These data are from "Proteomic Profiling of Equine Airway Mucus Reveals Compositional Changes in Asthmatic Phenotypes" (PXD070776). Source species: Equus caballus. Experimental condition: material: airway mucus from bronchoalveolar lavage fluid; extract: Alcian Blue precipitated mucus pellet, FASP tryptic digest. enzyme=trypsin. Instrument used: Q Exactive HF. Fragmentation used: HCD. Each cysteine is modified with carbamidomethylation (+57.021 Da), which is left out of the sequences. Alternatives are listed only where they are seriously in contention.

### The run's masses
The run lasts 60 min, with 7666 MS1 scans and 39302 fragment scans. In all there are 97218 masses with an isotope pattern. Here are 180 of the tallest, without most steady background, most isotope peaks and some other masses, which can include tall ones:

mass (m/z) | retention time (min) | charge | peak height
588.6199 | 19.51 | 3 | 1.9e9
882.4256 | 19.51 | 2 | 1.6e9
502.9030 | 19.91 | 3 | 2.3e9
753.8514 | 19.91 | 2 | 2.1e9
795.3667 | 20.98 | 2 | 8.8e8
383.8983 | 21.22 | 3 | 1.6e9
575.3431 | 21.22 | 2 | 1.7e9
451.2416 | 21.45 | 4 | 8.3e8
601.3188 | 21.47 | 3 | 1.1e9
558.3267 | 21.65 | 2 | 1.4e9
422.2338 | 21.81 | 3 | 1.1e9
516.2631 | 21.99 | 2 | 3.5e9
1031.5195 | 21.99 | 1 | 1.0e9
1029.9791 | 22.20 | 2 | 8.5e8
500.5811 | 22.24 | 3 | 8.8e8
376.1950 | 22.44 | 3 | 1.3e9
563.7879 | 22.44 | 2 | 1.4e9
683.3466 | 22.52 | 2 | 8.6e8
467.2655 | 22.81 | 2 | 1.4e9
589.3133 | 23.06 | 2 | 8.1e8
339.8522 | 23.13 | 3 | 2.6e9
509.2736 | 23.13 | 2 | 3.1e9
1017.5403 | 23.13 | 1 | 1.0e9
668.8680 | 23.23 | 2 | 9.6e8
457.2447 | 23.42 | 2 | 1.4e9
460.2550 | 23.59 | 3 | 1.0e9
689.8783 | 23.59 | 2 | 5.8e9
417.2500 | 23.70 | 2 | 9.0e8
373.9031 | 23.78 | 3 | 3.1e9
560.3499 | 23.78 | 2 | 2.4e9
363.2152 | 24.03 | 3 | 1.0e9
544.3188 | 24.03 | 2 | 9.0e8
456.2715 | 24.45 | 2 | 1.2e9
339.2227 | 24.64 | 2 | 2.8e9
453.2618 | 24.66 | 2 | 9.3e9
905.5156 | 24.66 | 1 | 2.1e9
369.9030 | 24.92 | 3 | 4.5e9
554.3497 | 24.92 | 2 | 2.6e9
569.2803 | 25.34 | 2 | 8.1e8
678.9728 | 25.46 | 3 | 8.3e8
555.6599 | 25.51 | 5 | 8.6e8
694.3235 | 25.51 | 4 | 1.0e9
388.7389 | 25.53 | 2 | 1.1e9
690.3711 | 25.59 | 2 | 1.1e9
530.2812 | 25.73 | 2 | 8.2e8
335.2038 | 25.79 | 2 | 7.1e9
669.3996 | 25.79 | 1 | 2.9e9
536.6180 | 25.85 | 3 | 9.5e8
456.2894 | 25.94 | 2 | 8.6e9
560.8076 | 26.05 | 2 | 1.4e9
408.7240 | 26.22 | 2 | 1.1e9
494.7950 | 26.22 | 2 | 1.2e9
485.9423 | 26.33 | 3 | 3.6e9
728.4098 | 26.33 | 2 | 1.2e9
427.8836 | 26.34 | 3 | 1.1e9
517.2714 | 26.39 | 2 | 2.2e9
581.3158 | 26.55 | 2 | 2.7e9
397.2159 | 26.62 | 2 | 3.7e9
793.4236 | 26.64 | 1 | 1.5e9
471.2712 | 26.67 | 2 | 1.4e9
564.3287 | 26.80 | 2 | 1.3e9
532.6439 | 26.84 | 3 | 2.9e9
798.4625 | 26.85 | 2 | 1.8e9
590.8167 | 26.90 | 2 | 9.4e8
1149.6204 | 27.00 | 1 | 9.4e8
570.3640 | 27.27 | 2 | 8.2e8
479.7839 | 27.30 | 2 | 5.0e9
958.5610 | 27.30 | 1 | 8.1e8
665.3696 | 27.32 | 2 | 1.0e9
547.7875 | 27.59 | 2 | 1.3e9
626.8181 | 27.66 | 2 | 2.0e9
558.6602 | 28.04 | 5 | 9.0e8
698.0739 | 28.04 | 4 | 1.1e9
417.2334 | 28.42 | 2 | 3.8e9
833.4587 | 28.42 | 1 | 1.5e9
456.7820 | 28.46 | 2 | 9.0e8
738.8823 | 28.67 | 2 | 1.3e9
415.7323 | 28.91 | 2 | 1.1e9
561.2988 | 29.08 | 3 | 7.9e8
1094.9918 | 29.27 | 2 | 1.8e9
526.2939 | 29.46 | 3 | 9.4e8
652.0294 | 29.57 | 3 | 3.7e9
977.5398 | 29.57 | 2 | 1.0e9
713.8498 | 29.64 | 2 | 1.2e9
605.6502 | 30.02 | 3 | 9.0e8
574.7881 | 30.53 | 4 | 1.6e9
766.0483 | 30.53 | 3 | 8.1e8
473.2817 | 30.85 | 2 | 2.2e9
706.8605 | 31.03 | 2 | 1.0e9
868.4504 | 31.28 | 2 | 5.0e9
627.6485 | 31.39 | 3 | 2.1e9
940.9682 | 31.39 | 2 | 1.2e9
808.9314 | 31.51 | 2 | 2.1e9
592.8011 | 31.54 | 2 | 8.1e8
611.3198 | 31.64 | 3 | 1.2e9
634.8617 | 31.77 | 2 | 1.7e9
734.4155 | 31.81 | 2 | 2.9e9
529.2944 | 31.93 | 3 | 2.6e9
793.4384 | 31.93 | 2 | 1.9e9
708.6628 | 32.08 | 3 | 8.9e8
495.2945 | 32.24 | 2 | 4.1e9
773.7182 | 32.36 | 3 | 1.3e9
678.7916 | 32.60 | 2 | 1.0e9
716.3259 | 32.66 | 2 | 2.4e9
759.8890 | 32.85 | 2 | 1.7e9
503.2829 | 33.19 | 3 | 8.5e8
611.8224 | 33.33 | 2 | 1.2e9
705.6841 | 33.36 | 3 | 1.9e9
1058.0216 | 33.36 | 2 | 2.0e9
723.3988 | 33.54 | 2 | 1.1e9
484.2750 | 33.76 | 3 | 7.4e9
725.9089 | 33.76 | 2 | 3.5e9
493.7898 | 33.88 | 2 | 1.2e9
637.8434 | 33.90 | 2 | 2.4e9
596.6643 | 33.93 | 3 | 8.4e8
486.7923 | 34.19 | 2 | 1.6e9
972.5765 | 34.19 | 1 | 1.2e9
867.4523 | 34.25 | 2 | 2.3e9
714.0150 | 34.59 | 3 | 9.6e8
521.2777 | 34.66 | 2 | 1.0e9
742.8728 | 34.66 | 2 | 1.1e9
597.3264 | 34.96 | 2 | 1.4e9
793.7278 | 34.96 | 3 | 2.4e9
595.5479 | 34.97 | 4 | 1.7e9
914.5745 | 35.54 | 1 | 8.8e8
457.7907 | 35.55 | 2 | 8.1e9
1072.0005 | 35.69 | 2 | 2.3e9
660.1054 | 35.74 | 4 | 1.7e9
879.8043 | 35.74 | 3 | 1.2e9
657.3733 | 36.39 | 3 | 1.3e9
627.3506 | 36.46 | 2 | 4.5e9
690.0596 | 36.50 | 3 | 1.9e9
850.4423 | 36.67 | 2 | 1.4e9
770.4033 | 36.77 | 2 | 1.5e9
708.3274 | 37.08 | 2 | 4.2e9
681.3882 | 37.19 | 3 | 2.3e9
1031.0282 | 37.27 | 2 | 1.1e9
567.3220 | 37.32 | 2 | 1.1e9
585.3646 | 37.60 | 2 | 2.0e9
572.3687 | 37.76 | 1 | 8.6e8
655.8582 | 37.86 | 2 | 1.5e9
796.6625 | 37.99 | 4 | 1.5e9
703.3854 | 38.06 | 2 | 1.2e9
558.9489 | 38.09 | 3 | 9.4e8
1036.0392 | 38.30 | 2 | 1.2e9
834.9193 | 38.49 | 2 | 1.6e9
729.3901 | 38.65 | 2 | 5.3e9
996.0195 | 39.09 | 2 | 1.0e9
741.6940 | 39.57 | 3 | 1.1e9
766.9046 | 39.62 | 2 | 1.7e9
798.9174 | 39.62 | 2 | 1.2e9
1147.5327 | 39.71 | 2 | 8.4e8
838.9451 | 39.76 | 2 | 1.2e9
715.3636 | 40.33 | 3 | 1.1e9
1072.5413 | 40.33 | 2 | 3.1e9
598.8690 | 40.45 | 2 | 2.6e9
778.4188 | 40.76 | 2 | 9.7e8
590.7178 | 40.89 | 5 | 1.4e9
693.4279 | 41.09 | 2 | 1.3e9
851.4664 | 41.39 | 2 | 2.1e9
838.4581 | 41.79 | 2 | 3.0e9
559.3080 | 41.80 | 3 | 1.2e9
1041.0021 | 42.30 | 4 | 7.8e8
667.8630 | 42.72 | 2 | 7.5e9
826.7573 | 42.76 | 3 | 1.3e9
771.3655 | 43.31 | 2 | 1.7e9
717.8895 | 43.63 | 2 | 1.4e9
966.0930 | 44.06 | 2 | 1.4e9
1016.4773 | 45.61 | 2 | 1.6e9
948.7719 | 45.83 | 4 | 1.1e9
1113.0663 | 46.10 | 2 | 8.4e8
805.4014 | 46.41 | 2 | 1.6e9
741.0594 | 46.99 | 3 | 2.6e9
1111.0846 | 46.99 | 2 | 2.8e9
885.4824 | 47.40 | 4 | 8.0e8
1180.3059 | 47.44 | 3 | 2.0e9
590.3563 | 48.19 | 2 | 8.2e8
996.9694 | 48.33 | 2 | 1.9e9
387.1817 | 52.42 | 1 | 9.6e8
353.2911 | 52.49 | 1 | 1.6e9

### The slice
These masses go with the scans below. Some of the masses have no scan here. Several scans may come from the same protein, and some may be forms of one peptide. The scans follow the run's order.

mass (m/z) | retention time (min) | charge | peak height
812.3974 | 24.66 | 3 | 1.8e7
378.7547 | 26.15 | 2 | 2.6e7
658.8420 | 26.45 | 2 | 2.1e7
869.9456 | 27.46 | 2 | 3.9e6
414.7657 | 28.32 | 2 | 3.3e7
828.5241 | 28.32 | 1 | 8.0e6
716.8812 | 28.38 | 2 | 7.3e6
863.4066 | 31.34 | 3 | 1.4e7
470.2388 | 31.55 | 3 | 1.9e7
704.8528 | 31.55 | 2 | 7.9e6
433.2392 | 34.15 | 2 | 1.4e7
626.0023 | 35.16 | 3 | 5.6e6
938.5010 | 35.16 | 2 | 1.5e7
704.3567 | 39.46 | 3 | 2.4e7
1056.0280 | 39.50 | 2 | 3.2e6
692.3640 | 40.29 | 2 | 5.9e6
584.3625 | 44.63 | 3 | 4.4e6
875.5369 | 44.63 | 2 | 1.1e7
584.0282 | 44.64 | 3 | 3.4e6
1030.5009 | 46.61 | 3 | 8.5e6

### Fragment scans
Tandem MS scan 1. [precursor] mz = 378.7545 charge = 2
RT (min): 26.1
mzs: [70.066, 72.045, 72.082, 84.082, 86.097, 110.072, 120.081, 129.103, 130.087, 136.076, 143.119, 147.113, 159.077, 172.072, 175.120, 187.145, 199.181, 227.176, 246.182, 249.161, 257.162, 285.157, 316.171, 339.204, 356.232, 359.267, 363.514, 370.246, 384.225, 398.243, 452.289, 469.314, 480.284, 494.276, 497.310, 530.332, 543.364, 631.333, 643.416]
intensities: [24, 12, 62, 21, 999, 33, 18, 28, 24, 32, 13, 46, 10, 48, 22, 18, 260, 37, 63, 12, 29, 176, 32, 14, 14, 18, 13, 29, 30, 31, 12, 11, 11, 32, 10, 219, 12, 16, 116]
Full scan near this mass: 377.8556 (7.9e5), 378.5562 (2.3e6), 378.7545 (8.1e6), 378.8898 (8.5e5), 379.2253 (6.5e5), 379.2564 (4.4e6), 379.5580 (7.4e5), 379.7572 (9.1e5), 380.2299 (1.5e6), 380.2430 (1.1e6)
Ion assignments:
72.082  imm(V)
84.082  imm(K-NH3)
86.097  imm(L/I)
129.103  y1-H2O
130.087  y1-NH3
147.113  y1
172.072  internal GN
199.181  a2
227.176  b2
246.182  y2
285.157  internal LGN
359.267  y3
370.246  a4
384.225  internal GNLV
398.243  b4
530.332  y5
643.416  y6
Suggested sequence: LLGNLVK
Assignment confidence: leaning
From: Guanylate binding protein family member 6 (GBP6, A0A3Q2LTG3), if the peptide is right

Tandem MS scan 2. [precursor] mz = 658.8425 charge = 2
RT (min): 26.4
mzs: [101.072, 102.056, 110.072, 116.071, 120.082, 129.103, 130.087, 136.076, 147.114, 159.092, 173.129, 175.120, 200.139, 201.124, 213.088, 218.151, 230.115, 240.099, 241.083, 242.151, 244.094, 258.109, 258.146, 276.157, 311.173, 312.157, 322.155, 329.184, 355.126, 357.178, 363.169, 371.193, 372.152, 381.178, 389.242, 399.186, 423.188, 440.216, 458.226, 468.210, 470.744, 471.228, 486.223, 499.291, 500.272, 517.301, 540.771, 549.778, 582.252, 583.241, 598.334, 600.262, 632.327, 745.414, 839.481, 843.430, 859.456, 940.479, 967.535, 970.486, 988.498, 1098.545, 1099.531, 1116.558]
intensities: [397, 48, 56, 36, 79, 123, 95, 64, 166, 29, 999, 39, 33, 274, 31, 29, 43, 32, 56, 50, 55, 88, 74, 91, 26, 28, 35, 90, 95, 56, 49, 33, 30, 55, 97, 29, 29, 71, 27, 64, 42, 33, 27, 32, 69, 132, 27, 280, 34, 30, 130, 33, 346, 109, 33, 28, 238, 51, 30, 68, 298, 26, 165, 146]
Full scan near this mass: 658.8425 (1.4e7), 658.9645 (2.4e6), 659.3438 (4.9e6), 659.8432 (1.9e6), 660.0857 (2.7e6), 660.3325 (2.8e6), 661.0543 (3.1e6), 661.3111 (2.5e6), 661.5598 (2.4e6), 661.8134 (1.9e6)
Ion assignments:
101.072  imm(Q)
102.056  imm(E)
129.103  y1-H2O
130.087  y1-NH3
147.114  y1
173.129  a2
201.124  b2
230.115  internal QE-CO
240.099  internal QE-H2O
242.151  internal LQ
244.094  internal EN
258.109  internal QE
258.146  y2-H2O
276.157  y2
311.173  b3-H2O
312.157  b3-NH3
329.184  b3
357.178  internal ENI
371.193  internal LQE
372.152  internal QEN
389.242  y3
440.216  b4-H2O
458.226  b4
486.223  internal DQLE
499.291  y4-H2O
500.272  y4-NH3
517.301  y4
549.778  y9-H2O^2+
632.327  y5
745.414  y6
859.456  y7
970.486  y8-H2O
988.498  y8
1098.545  y9-H2O
1099.531  y9-NH3
1116.558  y9
Suggested sequence: SLQENIDQLEK
Assignment confidence: confident
From: Guanylate binding protein family member 6 (GBP6, A0A3Q2LTG3)

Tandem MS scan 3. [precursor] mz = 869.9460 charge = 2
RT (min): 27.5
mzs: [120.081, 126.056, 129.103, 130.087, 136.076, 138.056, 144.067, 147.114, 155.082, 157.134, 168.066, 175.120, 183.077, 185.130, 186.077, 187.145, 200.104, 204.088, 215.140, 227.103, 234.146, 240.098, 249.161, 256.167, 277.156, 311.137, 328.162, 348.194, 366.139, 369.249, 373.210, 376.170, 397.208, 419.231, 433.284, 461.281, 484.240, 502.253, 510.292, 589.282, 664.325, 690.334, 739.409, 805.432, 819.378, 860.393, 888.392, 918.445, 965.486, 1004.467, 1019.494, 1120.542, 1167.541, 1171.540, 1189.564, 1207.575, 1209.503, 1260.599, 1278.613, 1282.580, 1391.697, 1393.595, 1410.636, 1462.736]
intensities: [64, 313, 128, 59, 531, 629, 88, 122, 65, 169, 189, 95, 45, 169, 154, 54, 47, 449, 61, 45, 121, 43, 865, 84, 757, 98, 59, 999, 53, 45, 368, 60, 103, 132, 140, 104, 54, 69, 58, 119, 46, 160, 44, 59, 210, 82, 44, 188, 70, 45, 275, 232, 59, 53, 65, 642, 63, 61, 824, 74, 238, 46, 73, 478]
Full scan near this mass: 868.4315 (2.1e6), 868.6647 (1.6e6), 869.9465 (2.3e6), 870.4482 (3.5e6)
Ion assignments:
129.103  y1-H2O
130.087  y1-NH3
136.076  imm(Y)
147.114  y1
157.134  internal IA-CO
185.130  internal IA
227.103  internal EP
249.161  a2
256.167  internal AIA
277.156  b2
348.194  b3
369.249  internal IAIA
373.210  y3
433.284  a4
461.281  b4
484.240  y4-H2O
502.253  y4
589.282  y5
690.334  y6
819.378  y7
918.445  y8
1019.494  y9
1120.542  y10
1189.564  y11-H2O
1207.575  y11
1260.599  y12-H2O
1278.613  y12
1391.697  y13
1462.736  y14
Suggested sequence: YIAIASTTVETSEPEK
Assignment confidence: confident
From: Rab GDP dissociation inhibitor (GDI1, A0A3Q2HND7)

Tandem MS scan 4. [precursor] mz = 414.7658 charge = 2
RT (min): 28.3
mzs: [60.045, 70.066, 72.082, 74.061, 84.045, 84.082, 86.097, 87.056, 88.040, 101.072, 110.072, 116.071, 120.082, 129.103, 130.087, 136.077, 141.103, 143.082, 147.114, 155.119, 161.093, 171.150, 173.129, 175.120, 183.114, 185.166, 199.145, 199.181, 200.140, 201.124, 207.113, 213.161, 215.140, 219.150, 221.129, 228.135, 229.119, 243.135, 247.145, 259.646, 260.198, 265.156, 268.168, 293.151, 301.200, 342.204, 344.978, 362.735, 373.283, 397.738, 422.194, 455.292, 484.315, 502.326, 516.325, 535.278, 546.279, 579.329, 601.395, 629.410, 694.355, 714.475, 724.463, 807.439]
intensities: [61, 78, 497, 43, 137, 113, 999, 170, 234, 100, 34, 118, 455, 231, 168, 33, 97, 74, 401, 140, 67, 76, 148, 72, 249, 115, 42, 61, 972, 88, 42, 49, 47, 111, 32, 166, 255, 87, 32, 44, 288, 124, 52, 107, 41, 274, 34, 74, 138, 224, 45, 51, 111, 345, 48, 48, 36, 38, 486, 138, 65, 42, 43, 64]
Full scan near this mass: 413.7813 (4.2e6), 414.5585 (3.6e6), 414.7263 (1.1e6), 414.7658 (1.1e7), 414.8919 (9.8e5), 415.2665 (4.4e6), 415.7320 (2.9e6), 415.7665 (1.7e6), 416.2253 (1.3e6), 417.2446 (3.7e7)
Ion assignments:
72.082  imm(V)
84.045  imm(E-H2O)
84.082  imm(K-NH3)
86.097  imm(L/I)
87.056  a1
129.103  y1-H2O
130.087  y1-NH3
147.114  y1
185.166  internal LV-CO
200.140  a2
201.124  internal VE-CO
213.161  internal LV
215.140  internal EI-CO
228.135  b2
229.119  internal VE
243.135  internal EI
260.198  y2
301.200  y5^2+
342.204  internal LVE
373.283  y3
455.292  internal LVEI
484.315  y4-H2O
502.326  y4
601.395  y5
714.475  y6
Suggested sequence: NLVEIIK
Assignment confidence: confident
From: Guanylate binding protein family member 6 (GBP6, A0A3Q2LTG3)

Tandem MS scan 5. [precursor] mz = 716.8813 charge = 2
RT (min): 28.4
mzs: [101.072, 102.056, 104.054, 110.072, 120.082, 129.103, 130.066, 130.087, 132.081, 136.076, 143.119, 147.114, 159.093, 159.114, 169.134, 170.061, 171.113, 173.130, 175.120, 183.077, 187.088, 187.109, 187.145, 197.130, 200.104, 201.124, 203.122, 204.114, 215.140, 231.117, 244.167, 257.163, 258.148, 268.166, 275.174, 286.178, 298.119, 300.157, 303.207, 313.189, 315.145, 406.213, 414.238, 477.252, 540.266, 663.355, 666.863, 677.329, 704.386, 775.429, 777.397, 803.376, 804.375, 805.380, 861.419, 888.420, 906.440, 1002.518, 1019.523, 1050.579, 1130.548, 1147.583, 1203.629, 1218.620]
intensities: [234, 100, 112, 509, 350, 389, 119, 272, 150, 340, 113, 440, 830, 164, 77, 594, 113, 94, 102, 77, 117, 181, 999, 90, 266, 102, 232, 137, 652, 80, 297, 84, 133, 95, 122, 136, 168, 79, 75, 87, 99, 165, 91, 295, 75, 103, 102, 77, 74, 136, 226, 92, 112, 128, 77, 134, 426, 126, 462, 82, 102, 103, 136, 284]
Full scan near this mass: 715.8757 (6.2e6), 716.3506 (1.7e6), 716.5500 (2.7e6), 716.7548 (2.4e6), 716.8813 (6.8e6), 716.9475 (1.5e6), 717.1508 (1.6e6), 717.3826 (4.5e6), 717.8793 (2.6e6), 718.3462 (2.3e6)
Ion assignments:
101.072  imm(Q)
102.056  imm(E)
104.054  imm(M)
129.103  y1-H2O
130.087  y1-NH3
143.119  internal VA-CO
147.114  y1
159.114  internal SV-CO
171.113  internal VA
187.109  internal SV
187.145  a2
197.130  b2-H2O
200.104  internal AQ
215.140  b2
257.163  y2-H2O
258.148  y2-NH3
268.166  b3-H2O
275.174  y2
286.178  b3
313.189  internal LAQ
406.213  y3
414.238  b4
477.252  y4
663.355  y6
777.397  y7
906.440  y8
1019.523  y9
1130.548  y10-NH3
1147.583  y10
1218.620  y11
Suggested sequence: TLAQLENSVAMQK
Assignment confidence: confident
From: Guanylate binding protein family member 6 (GBP6, A0A3Q2LTG3)

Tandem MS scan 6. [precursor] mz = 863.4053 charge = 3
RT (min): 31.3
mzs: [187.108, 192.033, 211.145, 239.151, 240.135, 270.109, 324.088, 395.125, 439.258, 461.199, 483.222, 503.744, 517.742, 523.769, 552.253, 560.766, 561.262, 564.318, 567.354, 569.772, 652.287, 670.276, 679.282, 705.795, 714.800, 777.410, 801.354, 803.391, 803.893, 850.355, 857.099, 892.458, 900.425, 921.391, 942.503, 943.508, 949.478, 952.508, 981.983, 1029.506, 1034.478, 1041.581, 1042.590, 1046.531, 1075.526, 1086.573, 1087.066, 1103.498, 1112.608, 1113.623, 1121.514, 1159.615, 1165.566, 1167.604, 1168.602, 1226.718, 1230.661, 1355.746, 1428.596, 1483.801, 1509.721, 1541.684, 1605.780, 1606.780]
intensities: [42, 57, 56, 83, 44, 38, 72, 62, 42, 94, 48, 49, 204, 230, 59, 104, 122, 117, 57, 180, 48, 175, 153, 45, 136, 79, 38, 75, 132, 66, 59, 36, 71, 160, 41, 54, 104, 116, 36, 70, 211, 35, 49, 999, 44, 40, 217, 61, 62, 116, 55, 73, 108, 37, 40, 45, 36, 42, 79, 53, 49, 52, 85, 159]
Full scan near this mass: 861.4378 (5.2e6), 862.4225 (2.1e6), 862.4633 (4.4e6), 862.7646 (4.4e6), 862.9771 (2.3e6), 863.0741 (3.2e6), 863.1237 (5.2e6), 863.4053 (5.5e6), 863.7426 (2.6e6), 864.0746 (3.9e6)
Ion assignments: none
Suggested sequence: unassigned

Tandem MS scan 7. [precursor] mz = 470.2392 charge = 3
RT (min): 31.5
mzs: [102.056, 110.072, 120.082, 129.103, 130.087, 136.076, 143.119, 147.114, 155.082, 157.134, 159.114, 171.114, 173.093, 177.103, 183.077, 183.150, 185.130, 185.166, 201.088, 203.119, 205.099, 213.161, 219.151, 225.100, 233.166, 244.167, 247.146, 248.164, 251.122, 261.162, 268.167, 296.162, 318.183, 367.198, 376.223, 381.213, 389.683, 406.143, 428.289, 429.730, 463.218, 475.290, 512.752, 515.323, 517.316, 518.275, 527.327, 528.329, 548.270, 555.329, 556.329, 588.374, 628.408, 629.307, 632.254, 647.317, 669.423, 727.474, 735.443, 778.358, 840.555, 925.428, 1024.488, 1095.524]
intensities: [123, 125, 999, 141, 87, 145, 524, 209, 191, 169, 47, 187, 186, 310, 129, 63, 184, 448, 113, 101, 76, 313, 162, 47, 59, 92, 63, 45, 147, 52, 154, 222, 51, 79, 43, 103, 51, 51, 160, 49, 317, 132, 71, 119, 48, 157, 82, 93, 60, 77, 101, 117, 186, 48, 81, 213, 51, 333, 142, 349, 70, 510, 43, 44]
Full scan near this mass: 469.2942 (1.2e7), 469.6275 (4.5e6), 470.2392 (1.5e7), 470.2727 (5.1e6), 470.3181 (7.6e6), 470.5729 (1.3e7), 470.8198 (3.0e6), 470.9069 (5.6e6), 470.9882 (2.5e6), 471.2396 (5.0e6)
Ion assignments:
102.056  a1
110.072  imm(H)
120.082  imm(F)
129.103  y1-H2O
130.087  y1-NH3
143.119  internal AV-CO
147.114  y1
157.134  internal AI-CO
171.114  internal AV
173.093  a2
183.077  b2-H2O
185.130  internal AI
201.088  b2
219.151  internal VF-CO
225.100  internal HS
247.146  internal VF
296.162  b3-H2O
318.183  internal AVF
367.198  b4-H2O
381.213  y3
389.683  y6^2+
463.218  y7^2+
512.752  y8^2+
518.275  y4
548.270  y9^2+
629.307  y5-H2O
647.317  y5
778.358  y6
925.428  y7
1024.488  y8
1095.524  y9
Suggested sequence: EAIAVFMEHSFK
Assignment confidence: confident
From: Guanylate binding protein family member 6 (GBP6, A0A3Q2LTG3)

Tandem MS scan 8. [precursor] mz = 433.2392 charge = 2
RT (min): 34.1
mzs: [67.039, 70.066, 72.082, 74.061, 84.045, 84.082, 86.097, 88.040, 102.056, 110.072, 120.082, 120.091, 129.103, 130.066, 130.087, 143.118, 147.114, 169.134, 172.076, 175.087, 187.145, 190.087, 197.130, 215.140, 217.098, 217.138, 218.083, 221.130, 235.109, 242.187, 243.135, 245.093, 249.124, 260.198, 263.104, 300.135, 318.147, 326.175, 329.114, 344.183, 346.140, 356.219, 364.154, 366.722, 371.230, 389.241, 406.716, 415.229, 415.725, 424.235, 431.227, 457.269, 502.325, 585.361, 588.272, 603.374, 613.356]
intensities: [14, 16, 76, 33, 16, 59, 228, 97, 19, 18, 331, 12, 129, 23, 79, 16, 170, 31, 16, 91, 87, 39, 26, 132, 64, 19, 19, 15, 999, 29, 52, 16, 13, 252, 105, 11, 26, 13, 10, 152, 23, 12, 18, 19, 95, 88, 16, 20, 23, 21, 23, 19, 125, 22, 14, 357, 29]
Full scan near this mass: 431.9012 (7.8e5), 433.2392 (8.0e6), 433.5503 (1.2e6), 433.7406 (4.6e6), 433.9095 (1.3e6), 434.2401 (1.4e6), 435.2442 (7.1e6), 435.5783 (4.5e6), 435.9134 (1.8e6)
Ion assignments:
74.061  imm(T)
84.045  imm(E-H2O)
84.082  imm(K-NH3)
86.097  imm(L/I)
88.040  a1
102.056  imm(E)
120.082  imm(F)
129.103  y1-H2O
130.087  y1-NH3
147.114  y1
187.145  internal TL-CO
197.130  internal TL-H2O
215.140  internal TL
221.130  internal FT-CO
235.109  a2
242.187  y2-H2O
243.135  internal LE
245.093  b2-H2O
249.124  internal FT
260.198  y2
263.104  b2
326.175  internal TLE-H2O
344.183  internal TLE
346.140  b3-H2O
356.219  internal LEL
364.154  b3
366.722  y6-H2O^2+
371.230  y3-H2O
389.241  y3
424.235  p-H2O^2+
457.269  internal TLEL
502.325  y4
585.361  y5-H2O
588.272  b5-H2O
603.374  y5
Suggested sequence: DFTLELK
Assignment confidence: confident
From: Guanylate binding protein family member 6 (GBP6, A0A3Q2LTG3)

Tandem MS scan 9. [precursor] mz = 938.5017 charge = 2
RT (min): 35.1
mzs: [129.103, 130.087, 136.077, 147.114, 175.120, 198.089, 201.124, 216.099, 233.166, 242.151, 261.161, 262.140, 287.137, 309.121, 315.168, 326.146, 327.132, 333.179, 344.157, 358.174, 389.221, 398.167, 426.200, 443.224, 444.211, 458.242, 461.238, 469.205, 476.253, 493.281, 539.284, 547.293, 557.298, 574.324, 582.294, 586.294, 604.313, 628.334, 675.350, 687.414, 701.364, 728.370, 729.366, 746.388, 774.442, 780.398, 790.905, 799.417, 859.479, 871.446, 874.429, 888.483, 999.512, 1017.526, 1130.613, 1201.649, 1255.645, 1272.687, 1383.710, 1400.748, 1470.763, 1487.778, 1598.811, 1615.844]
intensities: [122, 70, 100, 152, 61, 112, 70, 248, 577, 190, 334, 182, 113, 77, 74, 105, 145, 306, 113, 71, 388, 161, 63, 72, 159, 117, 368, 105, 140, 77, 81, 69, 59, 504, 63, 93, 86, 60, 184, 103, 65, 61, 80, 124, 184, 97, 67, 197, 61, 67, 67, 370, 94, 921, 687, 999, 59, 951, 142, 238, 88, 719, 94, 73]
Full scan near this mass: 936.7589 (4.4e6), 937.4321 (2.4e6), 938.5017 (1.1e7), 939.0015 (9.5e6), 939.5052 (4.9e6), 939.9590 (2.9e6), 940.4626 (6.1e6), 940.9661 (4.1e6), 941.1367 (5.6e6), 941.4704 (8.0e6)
Ion assignments:
129.103  y1-H2O
130.087  y1-NH3
147.114  y1
198.089  internal QS-H2O
201.124  internal SI
216.099  internal QS
233.166  a2
242.151  internal LQ
261.161  b2
262.140  y2
287.137  internal SQA
315.168  y3-H2O
326.146  internal QSQ-H2O
333.179  y3
344.157  internal QSQ
358.174  internal SQAA
389.221  b3
443.224  y4-H2O
444.211  y4-NH3
458.242  b4-H2O
461.238  y4
476.253  b4
557.298  y5-NH3
574.324  y5
604.313  b5
628.334  y12-NH3^2+
675.350  b6
687.414  y6
728.370  b7-H2O
729.366  b7-NH3
746.388  b7
774.442  y7
799.417  y15-H2O^2+
859.479  b8
888.483  y8
999.512  y9-H2O
1017.526  y9
1130.613  y10
1201.649  y11
1272.687  y12
1383.710  y13-NH3
1400.748  y13
1470.763  y14-NH3
1487.778  y14
1598.811  y15-NH3
1615.844  y15
Suggested sequence: FLQSQAAIENSILQADK
Assignment confidence: confident
From: Guanylate binding protein family member 6 (GBP6, A0A3Q2LTG3)

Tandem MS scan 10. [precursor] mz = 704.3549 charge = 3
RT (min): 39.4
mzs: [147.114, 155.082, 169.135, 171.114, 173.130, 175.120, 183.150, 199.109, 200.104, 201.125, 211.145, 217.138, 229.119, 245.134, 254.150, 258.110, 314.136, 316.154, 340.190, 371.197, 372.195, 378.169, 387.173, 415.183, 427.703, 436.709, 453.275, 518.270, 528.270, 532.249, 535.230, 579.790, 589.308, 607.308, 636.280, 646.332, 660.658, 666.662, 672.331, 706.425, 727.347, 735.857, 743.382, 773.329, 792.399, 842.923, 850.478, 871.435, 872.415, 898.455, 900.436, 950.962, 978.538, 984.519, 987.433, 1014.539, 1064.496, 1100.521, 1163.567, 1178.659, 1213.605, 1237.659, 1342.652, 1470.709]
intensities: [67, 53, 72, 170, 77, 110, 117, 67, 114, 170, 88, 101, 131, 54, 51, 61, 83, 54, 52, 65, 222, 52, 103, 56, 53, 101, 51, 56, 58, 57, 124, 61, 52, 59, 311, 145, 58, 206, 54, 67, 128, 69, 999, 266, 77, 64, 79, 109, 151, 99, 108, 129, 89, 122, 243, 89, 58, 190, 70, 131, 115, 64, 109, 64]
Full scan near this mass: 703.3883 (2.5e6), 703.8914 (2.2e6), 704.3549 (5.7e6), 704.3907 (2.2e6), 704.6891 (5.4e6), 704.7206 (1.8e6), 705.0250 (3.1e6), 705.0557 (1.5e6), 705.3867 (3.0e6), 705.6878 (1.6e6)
Ion assignments:
171.114  internal PT-CO
175.120  y1
183.150  a2
199.109  internal PT
201.125  internal LD-CO
211.145  b2
229.119  internal LD
258.110  internal QE
314.136  internal PTD
371.197  internal LQE
378.169  y6-H2O^2+
387.173  y6^2+
415.183  internal PTDT
427.703  y7-H2O^2+
436.709  y7^2+
528.270  b5
535.230  y4
607.308  y10^2+
636.280  y5
666.662  y17^3+
727.347  y12-NH3^2+
735.857  y12^2+
792.399  y13^2+
842.923  y14^2+
872.415  y7
898.455  b8
900.436  y15^2+
950.962  y16^2+
987.433  y8
1100.521  y9
1213.605  y10
1342.652  y11
1470.709  y12
Suggested sequence: LPTDTLQELLDVHTACER
Assignment confidence: confident
From: Guanylate binding protein family member 6 (GBP6, A0A3Q2LTG3)

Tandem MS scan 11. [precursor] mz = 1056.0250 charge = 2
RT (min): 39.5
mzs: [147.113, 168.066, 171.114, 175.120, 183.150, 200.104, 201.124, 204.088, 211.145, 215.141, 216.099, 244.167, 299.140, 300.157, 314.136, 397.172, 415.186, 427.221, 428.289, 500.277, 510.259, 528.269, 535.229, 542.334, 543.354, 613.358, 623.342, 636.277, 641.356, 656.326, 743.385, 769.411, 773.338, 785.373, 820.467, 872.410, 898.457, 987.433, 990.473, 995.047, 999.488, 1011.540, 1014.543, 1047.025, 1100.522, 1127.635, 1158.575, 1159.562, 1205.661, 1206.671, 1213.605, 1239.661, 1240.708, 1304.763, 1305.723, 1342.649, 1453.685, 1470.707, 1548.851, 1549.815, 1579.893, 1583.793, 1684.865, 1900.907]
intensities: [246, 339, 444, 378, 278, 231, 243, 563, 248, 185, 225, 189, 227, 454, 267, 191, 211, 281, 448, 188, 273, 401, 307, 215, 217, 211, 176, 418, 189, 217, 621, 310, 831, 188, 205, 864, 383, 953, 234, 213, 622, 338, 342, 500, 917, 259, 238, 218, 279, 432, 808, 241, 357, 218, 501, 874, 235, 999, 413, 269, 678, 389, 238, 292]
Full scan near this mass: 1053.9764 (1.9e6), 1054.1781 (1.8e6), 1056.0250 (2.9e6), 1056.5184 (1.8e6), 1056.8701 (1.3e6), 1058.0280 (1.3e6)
Same neutral mass as scan 10, in a different charge state and at about the same time. The peaks in common include that scan's y4, y5, y7, y8, y9, y10, y11 and y12.
Ion assignments:
175.120  y1
183.150  a2
211.145  b2
215.141  internal TL
314.136  internal PTD
415.186  internal PTDT
427.221  b4
500.277  a5
510.259  b5-H2O
528.269  b5
535.229  y4
613.358  a6
623.342  b6-H2O
636.277  y5
641.356  b6
656.326  internal PTDTLQ
769.411  b7
773.338  y6
872.410  y7
898.457  b8
987.433  y8
999.488  y17^2+
1011.540  b9
1047.025  p-H2O^2+
1100.522  y9
1213.605  y10
1239.661  b11
1342.649  y11
1453.685  y12-NH3
1470.707  y12
1583.793  y13
1900.907  y16
Suggested sequence: LPTDTLQELLDVHTACER
Assignment confidence: fairly confident
From: Guanylate binding protein family member 6 (GBP6, A0A3Q2LTG3)

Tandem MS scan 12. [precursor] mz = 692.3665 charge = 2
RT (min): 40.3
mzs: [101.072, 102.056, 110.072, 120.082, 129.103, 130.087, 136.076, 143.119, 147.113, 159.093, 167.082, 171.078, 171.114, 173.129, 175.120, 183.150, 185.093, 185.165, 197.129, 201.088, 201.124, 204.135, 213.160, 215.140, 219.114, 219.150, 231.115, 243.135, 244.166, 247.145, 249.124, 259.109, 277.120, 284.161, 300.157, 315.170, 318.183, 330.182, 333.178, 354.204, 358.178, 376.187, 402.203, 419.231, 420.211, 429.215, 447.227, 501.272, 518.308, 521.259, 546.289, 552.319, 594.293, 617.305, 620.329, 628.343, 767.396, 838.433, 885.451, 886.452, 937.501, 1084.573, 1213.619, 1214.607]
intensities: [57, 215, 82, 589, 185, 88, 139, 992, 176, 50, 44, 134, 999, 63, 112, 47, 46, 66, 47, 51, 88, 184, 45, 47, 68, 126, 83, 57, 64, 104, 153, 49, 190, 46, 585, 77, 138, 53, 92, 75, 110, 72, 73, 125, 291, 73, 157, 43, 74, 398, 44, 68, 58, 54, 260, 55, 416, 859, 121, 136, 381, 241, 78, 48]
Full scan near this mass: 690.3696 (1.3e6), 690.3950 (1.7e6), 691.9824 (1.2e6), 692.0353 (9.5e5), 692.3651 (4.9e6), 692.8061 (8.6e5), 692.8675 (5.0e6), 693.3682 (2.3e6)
Ion assignments: none
Suggested sequence: not identified

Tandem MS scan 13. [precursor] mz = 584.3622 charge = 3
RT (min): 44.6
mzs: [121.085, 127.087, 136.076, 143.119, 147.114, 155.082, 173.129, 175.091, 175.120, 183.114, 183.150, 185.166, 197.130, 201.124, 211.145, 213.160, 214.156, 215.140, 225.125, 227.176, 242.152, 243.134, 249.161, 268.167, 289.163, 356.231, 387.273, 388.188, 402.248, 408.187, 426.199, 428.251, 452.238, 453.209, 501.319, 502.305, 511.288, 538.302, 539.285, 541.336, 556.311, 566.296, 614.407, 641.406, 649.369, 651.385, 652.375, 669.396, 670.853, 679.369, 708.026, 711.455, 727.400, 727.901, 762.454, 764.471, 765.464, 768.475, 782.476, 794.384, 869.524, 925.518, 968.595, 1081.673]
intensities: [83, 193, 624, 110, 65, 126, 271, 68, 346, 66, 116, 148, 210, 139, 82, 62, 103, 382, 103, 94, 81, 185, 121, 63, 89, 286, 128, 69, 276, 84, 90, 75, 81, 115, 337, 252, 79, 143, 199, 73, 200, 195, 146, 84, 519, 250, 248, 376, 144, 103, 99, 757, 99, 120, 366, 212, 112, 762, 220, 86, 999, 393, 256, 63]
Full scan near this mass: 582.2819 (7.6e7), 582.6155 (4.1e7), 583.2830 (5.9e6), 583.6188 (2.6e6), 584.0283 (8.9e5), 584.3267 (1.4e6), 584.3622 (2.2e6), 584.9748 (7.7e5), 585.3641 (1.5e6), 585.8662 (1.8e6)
Ion assignments:
127.087  internal GP-CO
155.082  internal GP
173.129  internal VT-CO
175.120  y1
183.114  internal VT-H2O
183.150  internal PL-CO
185.166  internal LV-CO
201.124  internal VT
211.145  internal PL
213.160  internal LV
214.156  a2
225.125  b2-NH3
227.176  internal LL
242.152  b2
268.167  internal GPL
289.163  y2
356.231  y6^2+
402.248  y3
426.199  b5-NH3
501.319  y4
538.302  b6-H2O
539.285  b6-NH3
541.336  y10^2+
556.311  b6
614.407  y5
641.406  a7
651.385  b7-H2O
652.375  b7-NH3
669.396  b7
711.455  y6
764.471  b8-H2O
768.475  y7
782.476  b8
869.524  y8
968.595  y9
1081.673  y10
Suggested sequence: QLGSGLLLVTGPLVLNR isolated at M+1
Assignment confidence: confident
From: 60S ribosomal protein L6 (A0A9L0TLM5)

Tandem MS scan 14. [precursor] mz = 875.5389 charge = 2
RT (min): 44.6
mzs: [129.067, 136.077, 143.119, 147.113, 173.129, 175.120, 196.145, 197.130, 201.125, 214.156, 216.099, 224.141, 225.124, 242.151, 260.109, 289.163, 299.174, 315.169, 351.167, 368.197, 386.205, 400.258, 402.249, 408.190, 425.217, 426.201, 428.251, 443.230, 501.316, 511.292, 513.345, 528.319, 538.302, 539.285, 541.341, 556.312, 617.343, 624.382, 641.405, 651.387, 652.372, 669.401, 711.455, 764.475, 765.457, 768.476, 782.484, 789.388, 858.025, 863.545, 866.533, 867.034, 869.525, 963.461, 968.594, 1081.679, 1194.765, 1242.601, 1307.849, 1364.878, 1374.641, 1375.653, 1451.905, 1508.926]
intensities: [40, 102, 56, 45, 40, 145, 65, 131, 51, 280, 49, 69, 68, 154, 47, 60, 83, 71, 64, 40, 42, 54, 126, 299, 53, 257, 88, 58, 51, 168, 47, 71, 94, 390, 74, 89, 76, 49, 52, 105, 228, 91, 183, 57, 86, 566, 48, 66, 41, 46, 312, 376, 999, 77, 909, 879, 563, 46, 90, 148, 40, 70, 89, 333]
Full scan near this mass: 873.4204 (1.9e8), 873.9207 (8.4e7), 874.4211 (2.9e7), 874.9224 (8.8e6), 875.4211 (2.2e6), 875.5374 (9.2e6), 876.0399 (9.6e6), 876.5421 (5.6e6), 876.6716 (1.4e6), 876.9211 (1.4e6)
Ion assignments:
173.129  internal VT-CO
175.120  y1
201.125  internal VT
214.156  a2
224.141  b2-H2O
225.124  b2-NH3
242.151  b2
289.163  y2
299.174  b3
315.169  internal LGSG
368.197  b4-H2O
386.205  b4
402.249  y3
425.217  b5-H2O
426.201  b5-NH3
443.230  b5
501.316  y4
528.319  a6
538.302  b6-H2O
539.285  b6-NH3
541.341  y10^2+
556.312  b6
641.405  a7
651.387  b7-H2O
652.372  b7-NH3
669.401  b7
711.455  y6
764.475  b8-H2O
765.457  b8-NH3
768.476  y7
782.484  b8
863.545  b9-H2O
866.533  p-H2O^2+
867.034  p-H2O^2+ isotope
869.525  y8
968.594  y9
1081.679  y10
1194.765  y11
1307.849  y12
1364.878  y13
1451.905  y14
1508.926  y15
Suggested sequence: QLGSGLLLVTGPLVLNR
Assignment confidence: confident
From: 60S ribosomal protein L6 (A0A9L0TLM5)

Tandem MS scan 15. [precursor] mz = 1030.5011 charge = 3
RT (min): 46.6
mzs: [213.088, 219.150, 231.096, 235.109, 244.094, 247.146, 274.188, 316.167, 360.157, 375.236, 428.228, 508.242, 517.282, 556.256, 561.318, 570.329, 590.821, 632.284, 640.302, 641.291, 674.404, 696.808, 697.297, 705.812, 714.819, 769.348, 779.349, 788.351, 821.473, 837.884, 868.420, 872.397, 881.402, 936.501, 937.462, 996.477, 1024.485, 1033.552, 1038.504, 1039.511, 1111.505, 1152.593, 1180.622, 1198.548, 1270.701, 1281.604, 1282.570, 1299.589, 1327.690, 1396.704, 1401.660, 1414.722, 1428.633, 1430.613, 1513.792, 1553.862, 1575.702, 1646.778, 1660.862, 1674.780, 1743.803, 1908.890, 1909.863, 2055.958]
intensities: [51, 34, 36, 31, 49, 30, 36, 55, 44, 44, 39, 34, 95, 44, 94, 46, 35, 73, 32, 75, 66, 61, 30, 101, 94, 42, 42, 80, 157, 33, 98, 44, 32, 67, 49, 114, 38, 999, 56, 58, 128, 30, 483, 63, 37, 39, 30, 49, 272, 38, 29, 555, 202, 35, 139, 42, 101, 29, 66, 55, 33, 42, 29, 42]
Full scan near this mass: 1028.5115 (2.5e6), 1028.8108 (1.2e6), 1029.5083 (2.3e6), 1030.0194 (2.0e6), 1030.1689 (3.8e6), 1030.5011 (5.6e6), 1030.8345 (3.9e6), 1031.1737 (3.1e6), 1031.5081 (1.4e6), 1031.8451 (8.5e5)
Ion assignments:
213.088  internal PD
219.150  internal FV-CO
235.109  internal SF
244.094  internal QD
247.146  internal FV
274.188  y2
360.157  internal FPD
375.236  y3
428.228  b4
517.282  y8^2+
556.256  b10^2+
561.318  y4
590.821  y9^2+
640.302  b6
641.291  b12-H2O^2+
674.404  y5
705.812  b13-H2O^2+
714.819  b13^2+
769.348  b7
779.349  b14-H2O^2+
788.351  b14^2+
821.473  y6
837.884  b15^2+
868.420  b8
872.397  b16-H2O^2+
881.402  b16^2+
936.501  y7
937.462  y15-NH3^2+
996.477  b9
1024.485  p-NH3^3+
1033.552  y8
1038.504  y17-NH3^2+
1111.505  b10
1180.622  y9
1198.548  b11
1282.570  b12-NH3
1299.589  b12
1327.690  y10
1396.704  y11-H2O
1414.722  y11
1428.633  b13
1513.792  y12
1575.702  b14
1646.778  a15
1660.862  y13
1674.780  b15
1743.803  b16-H2O
1908.890  b17
2055.958  b18
Suggested sequence: SSPRPDEVQDSTEFVSFFPDFIWTVR isolated at M+1
Assignment confidence: confident
From: Guanylate binding protein family member 6 (GBP6, A0A3Q2LTG3)

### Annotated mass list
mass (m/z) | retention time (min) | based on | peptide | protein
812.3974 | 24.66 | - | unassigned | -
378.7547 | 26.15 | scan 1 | LLGNLVK (uncertain) | GBP6, if the peptide is right
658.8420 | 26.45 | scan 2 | SLQENIDQLEK | GBP6
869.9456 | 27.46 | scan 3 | YIAIASTTVETSEPEK | GDI1
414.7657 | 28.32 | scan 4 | NLVEIIK | GBP6
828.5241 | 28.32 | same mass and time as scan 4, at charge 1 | NLVEIIK | GBP6
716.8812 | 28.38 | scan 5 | TLAQLENSVAMQK | GBP6
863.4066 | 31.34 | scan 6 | unassigned | -
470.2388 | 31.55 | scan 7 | EAIAVFMEHSFK | GBP6
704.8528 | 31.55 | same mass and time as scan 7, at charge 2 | EAIAVFMEHSFK | GBP6
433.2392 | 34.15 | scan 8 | DFTLELK | GBP6
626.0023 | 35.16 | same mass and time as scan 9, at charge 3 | FLQSQAAIENSILQADK | GBP6
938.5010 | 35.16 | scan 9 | FLQSQAAIENSILQADK | GBP6
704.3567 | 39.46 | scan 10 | LPTDTLQELLDVHTACER | GBP6
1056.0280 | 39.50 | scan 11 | LPTDTLQELLDVHTACER | GBP6
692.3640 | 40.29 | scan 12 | unassigned | -
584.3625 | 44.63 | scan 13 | QLGSGLLLVTGPLVLNR isolated at M+1 | 60S ribosomal protein L6 (A0A9L0TLM5)
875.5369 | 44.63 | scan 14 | QLGSGLLLVTGPLVLNR | 60S ribosomal protein L6 (A0A9L0TLM5)
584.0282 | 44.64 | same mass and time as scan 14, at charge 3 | QLGSGLLLVTGPLVLNR | 60S ribosomal protein L6 (A0A9L0TLM5)
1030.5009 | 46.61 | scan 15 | SSPRPDEVQDSTEFVSFFPDFIWTVR isolated at M+1 | GBP6

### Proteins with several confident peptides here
- Scans 2, 4, 5, 7, 8, 9, 10, 11 and 15: 8 peptides of Guanylate binding protein family member 6 (GBP6, A0A3Q2LTG3). These scans cover residues 156-188, 317-329, 344-373, 382-388, 463-479 and 522-532 of its 629 residues. Scan 1 may belong here too.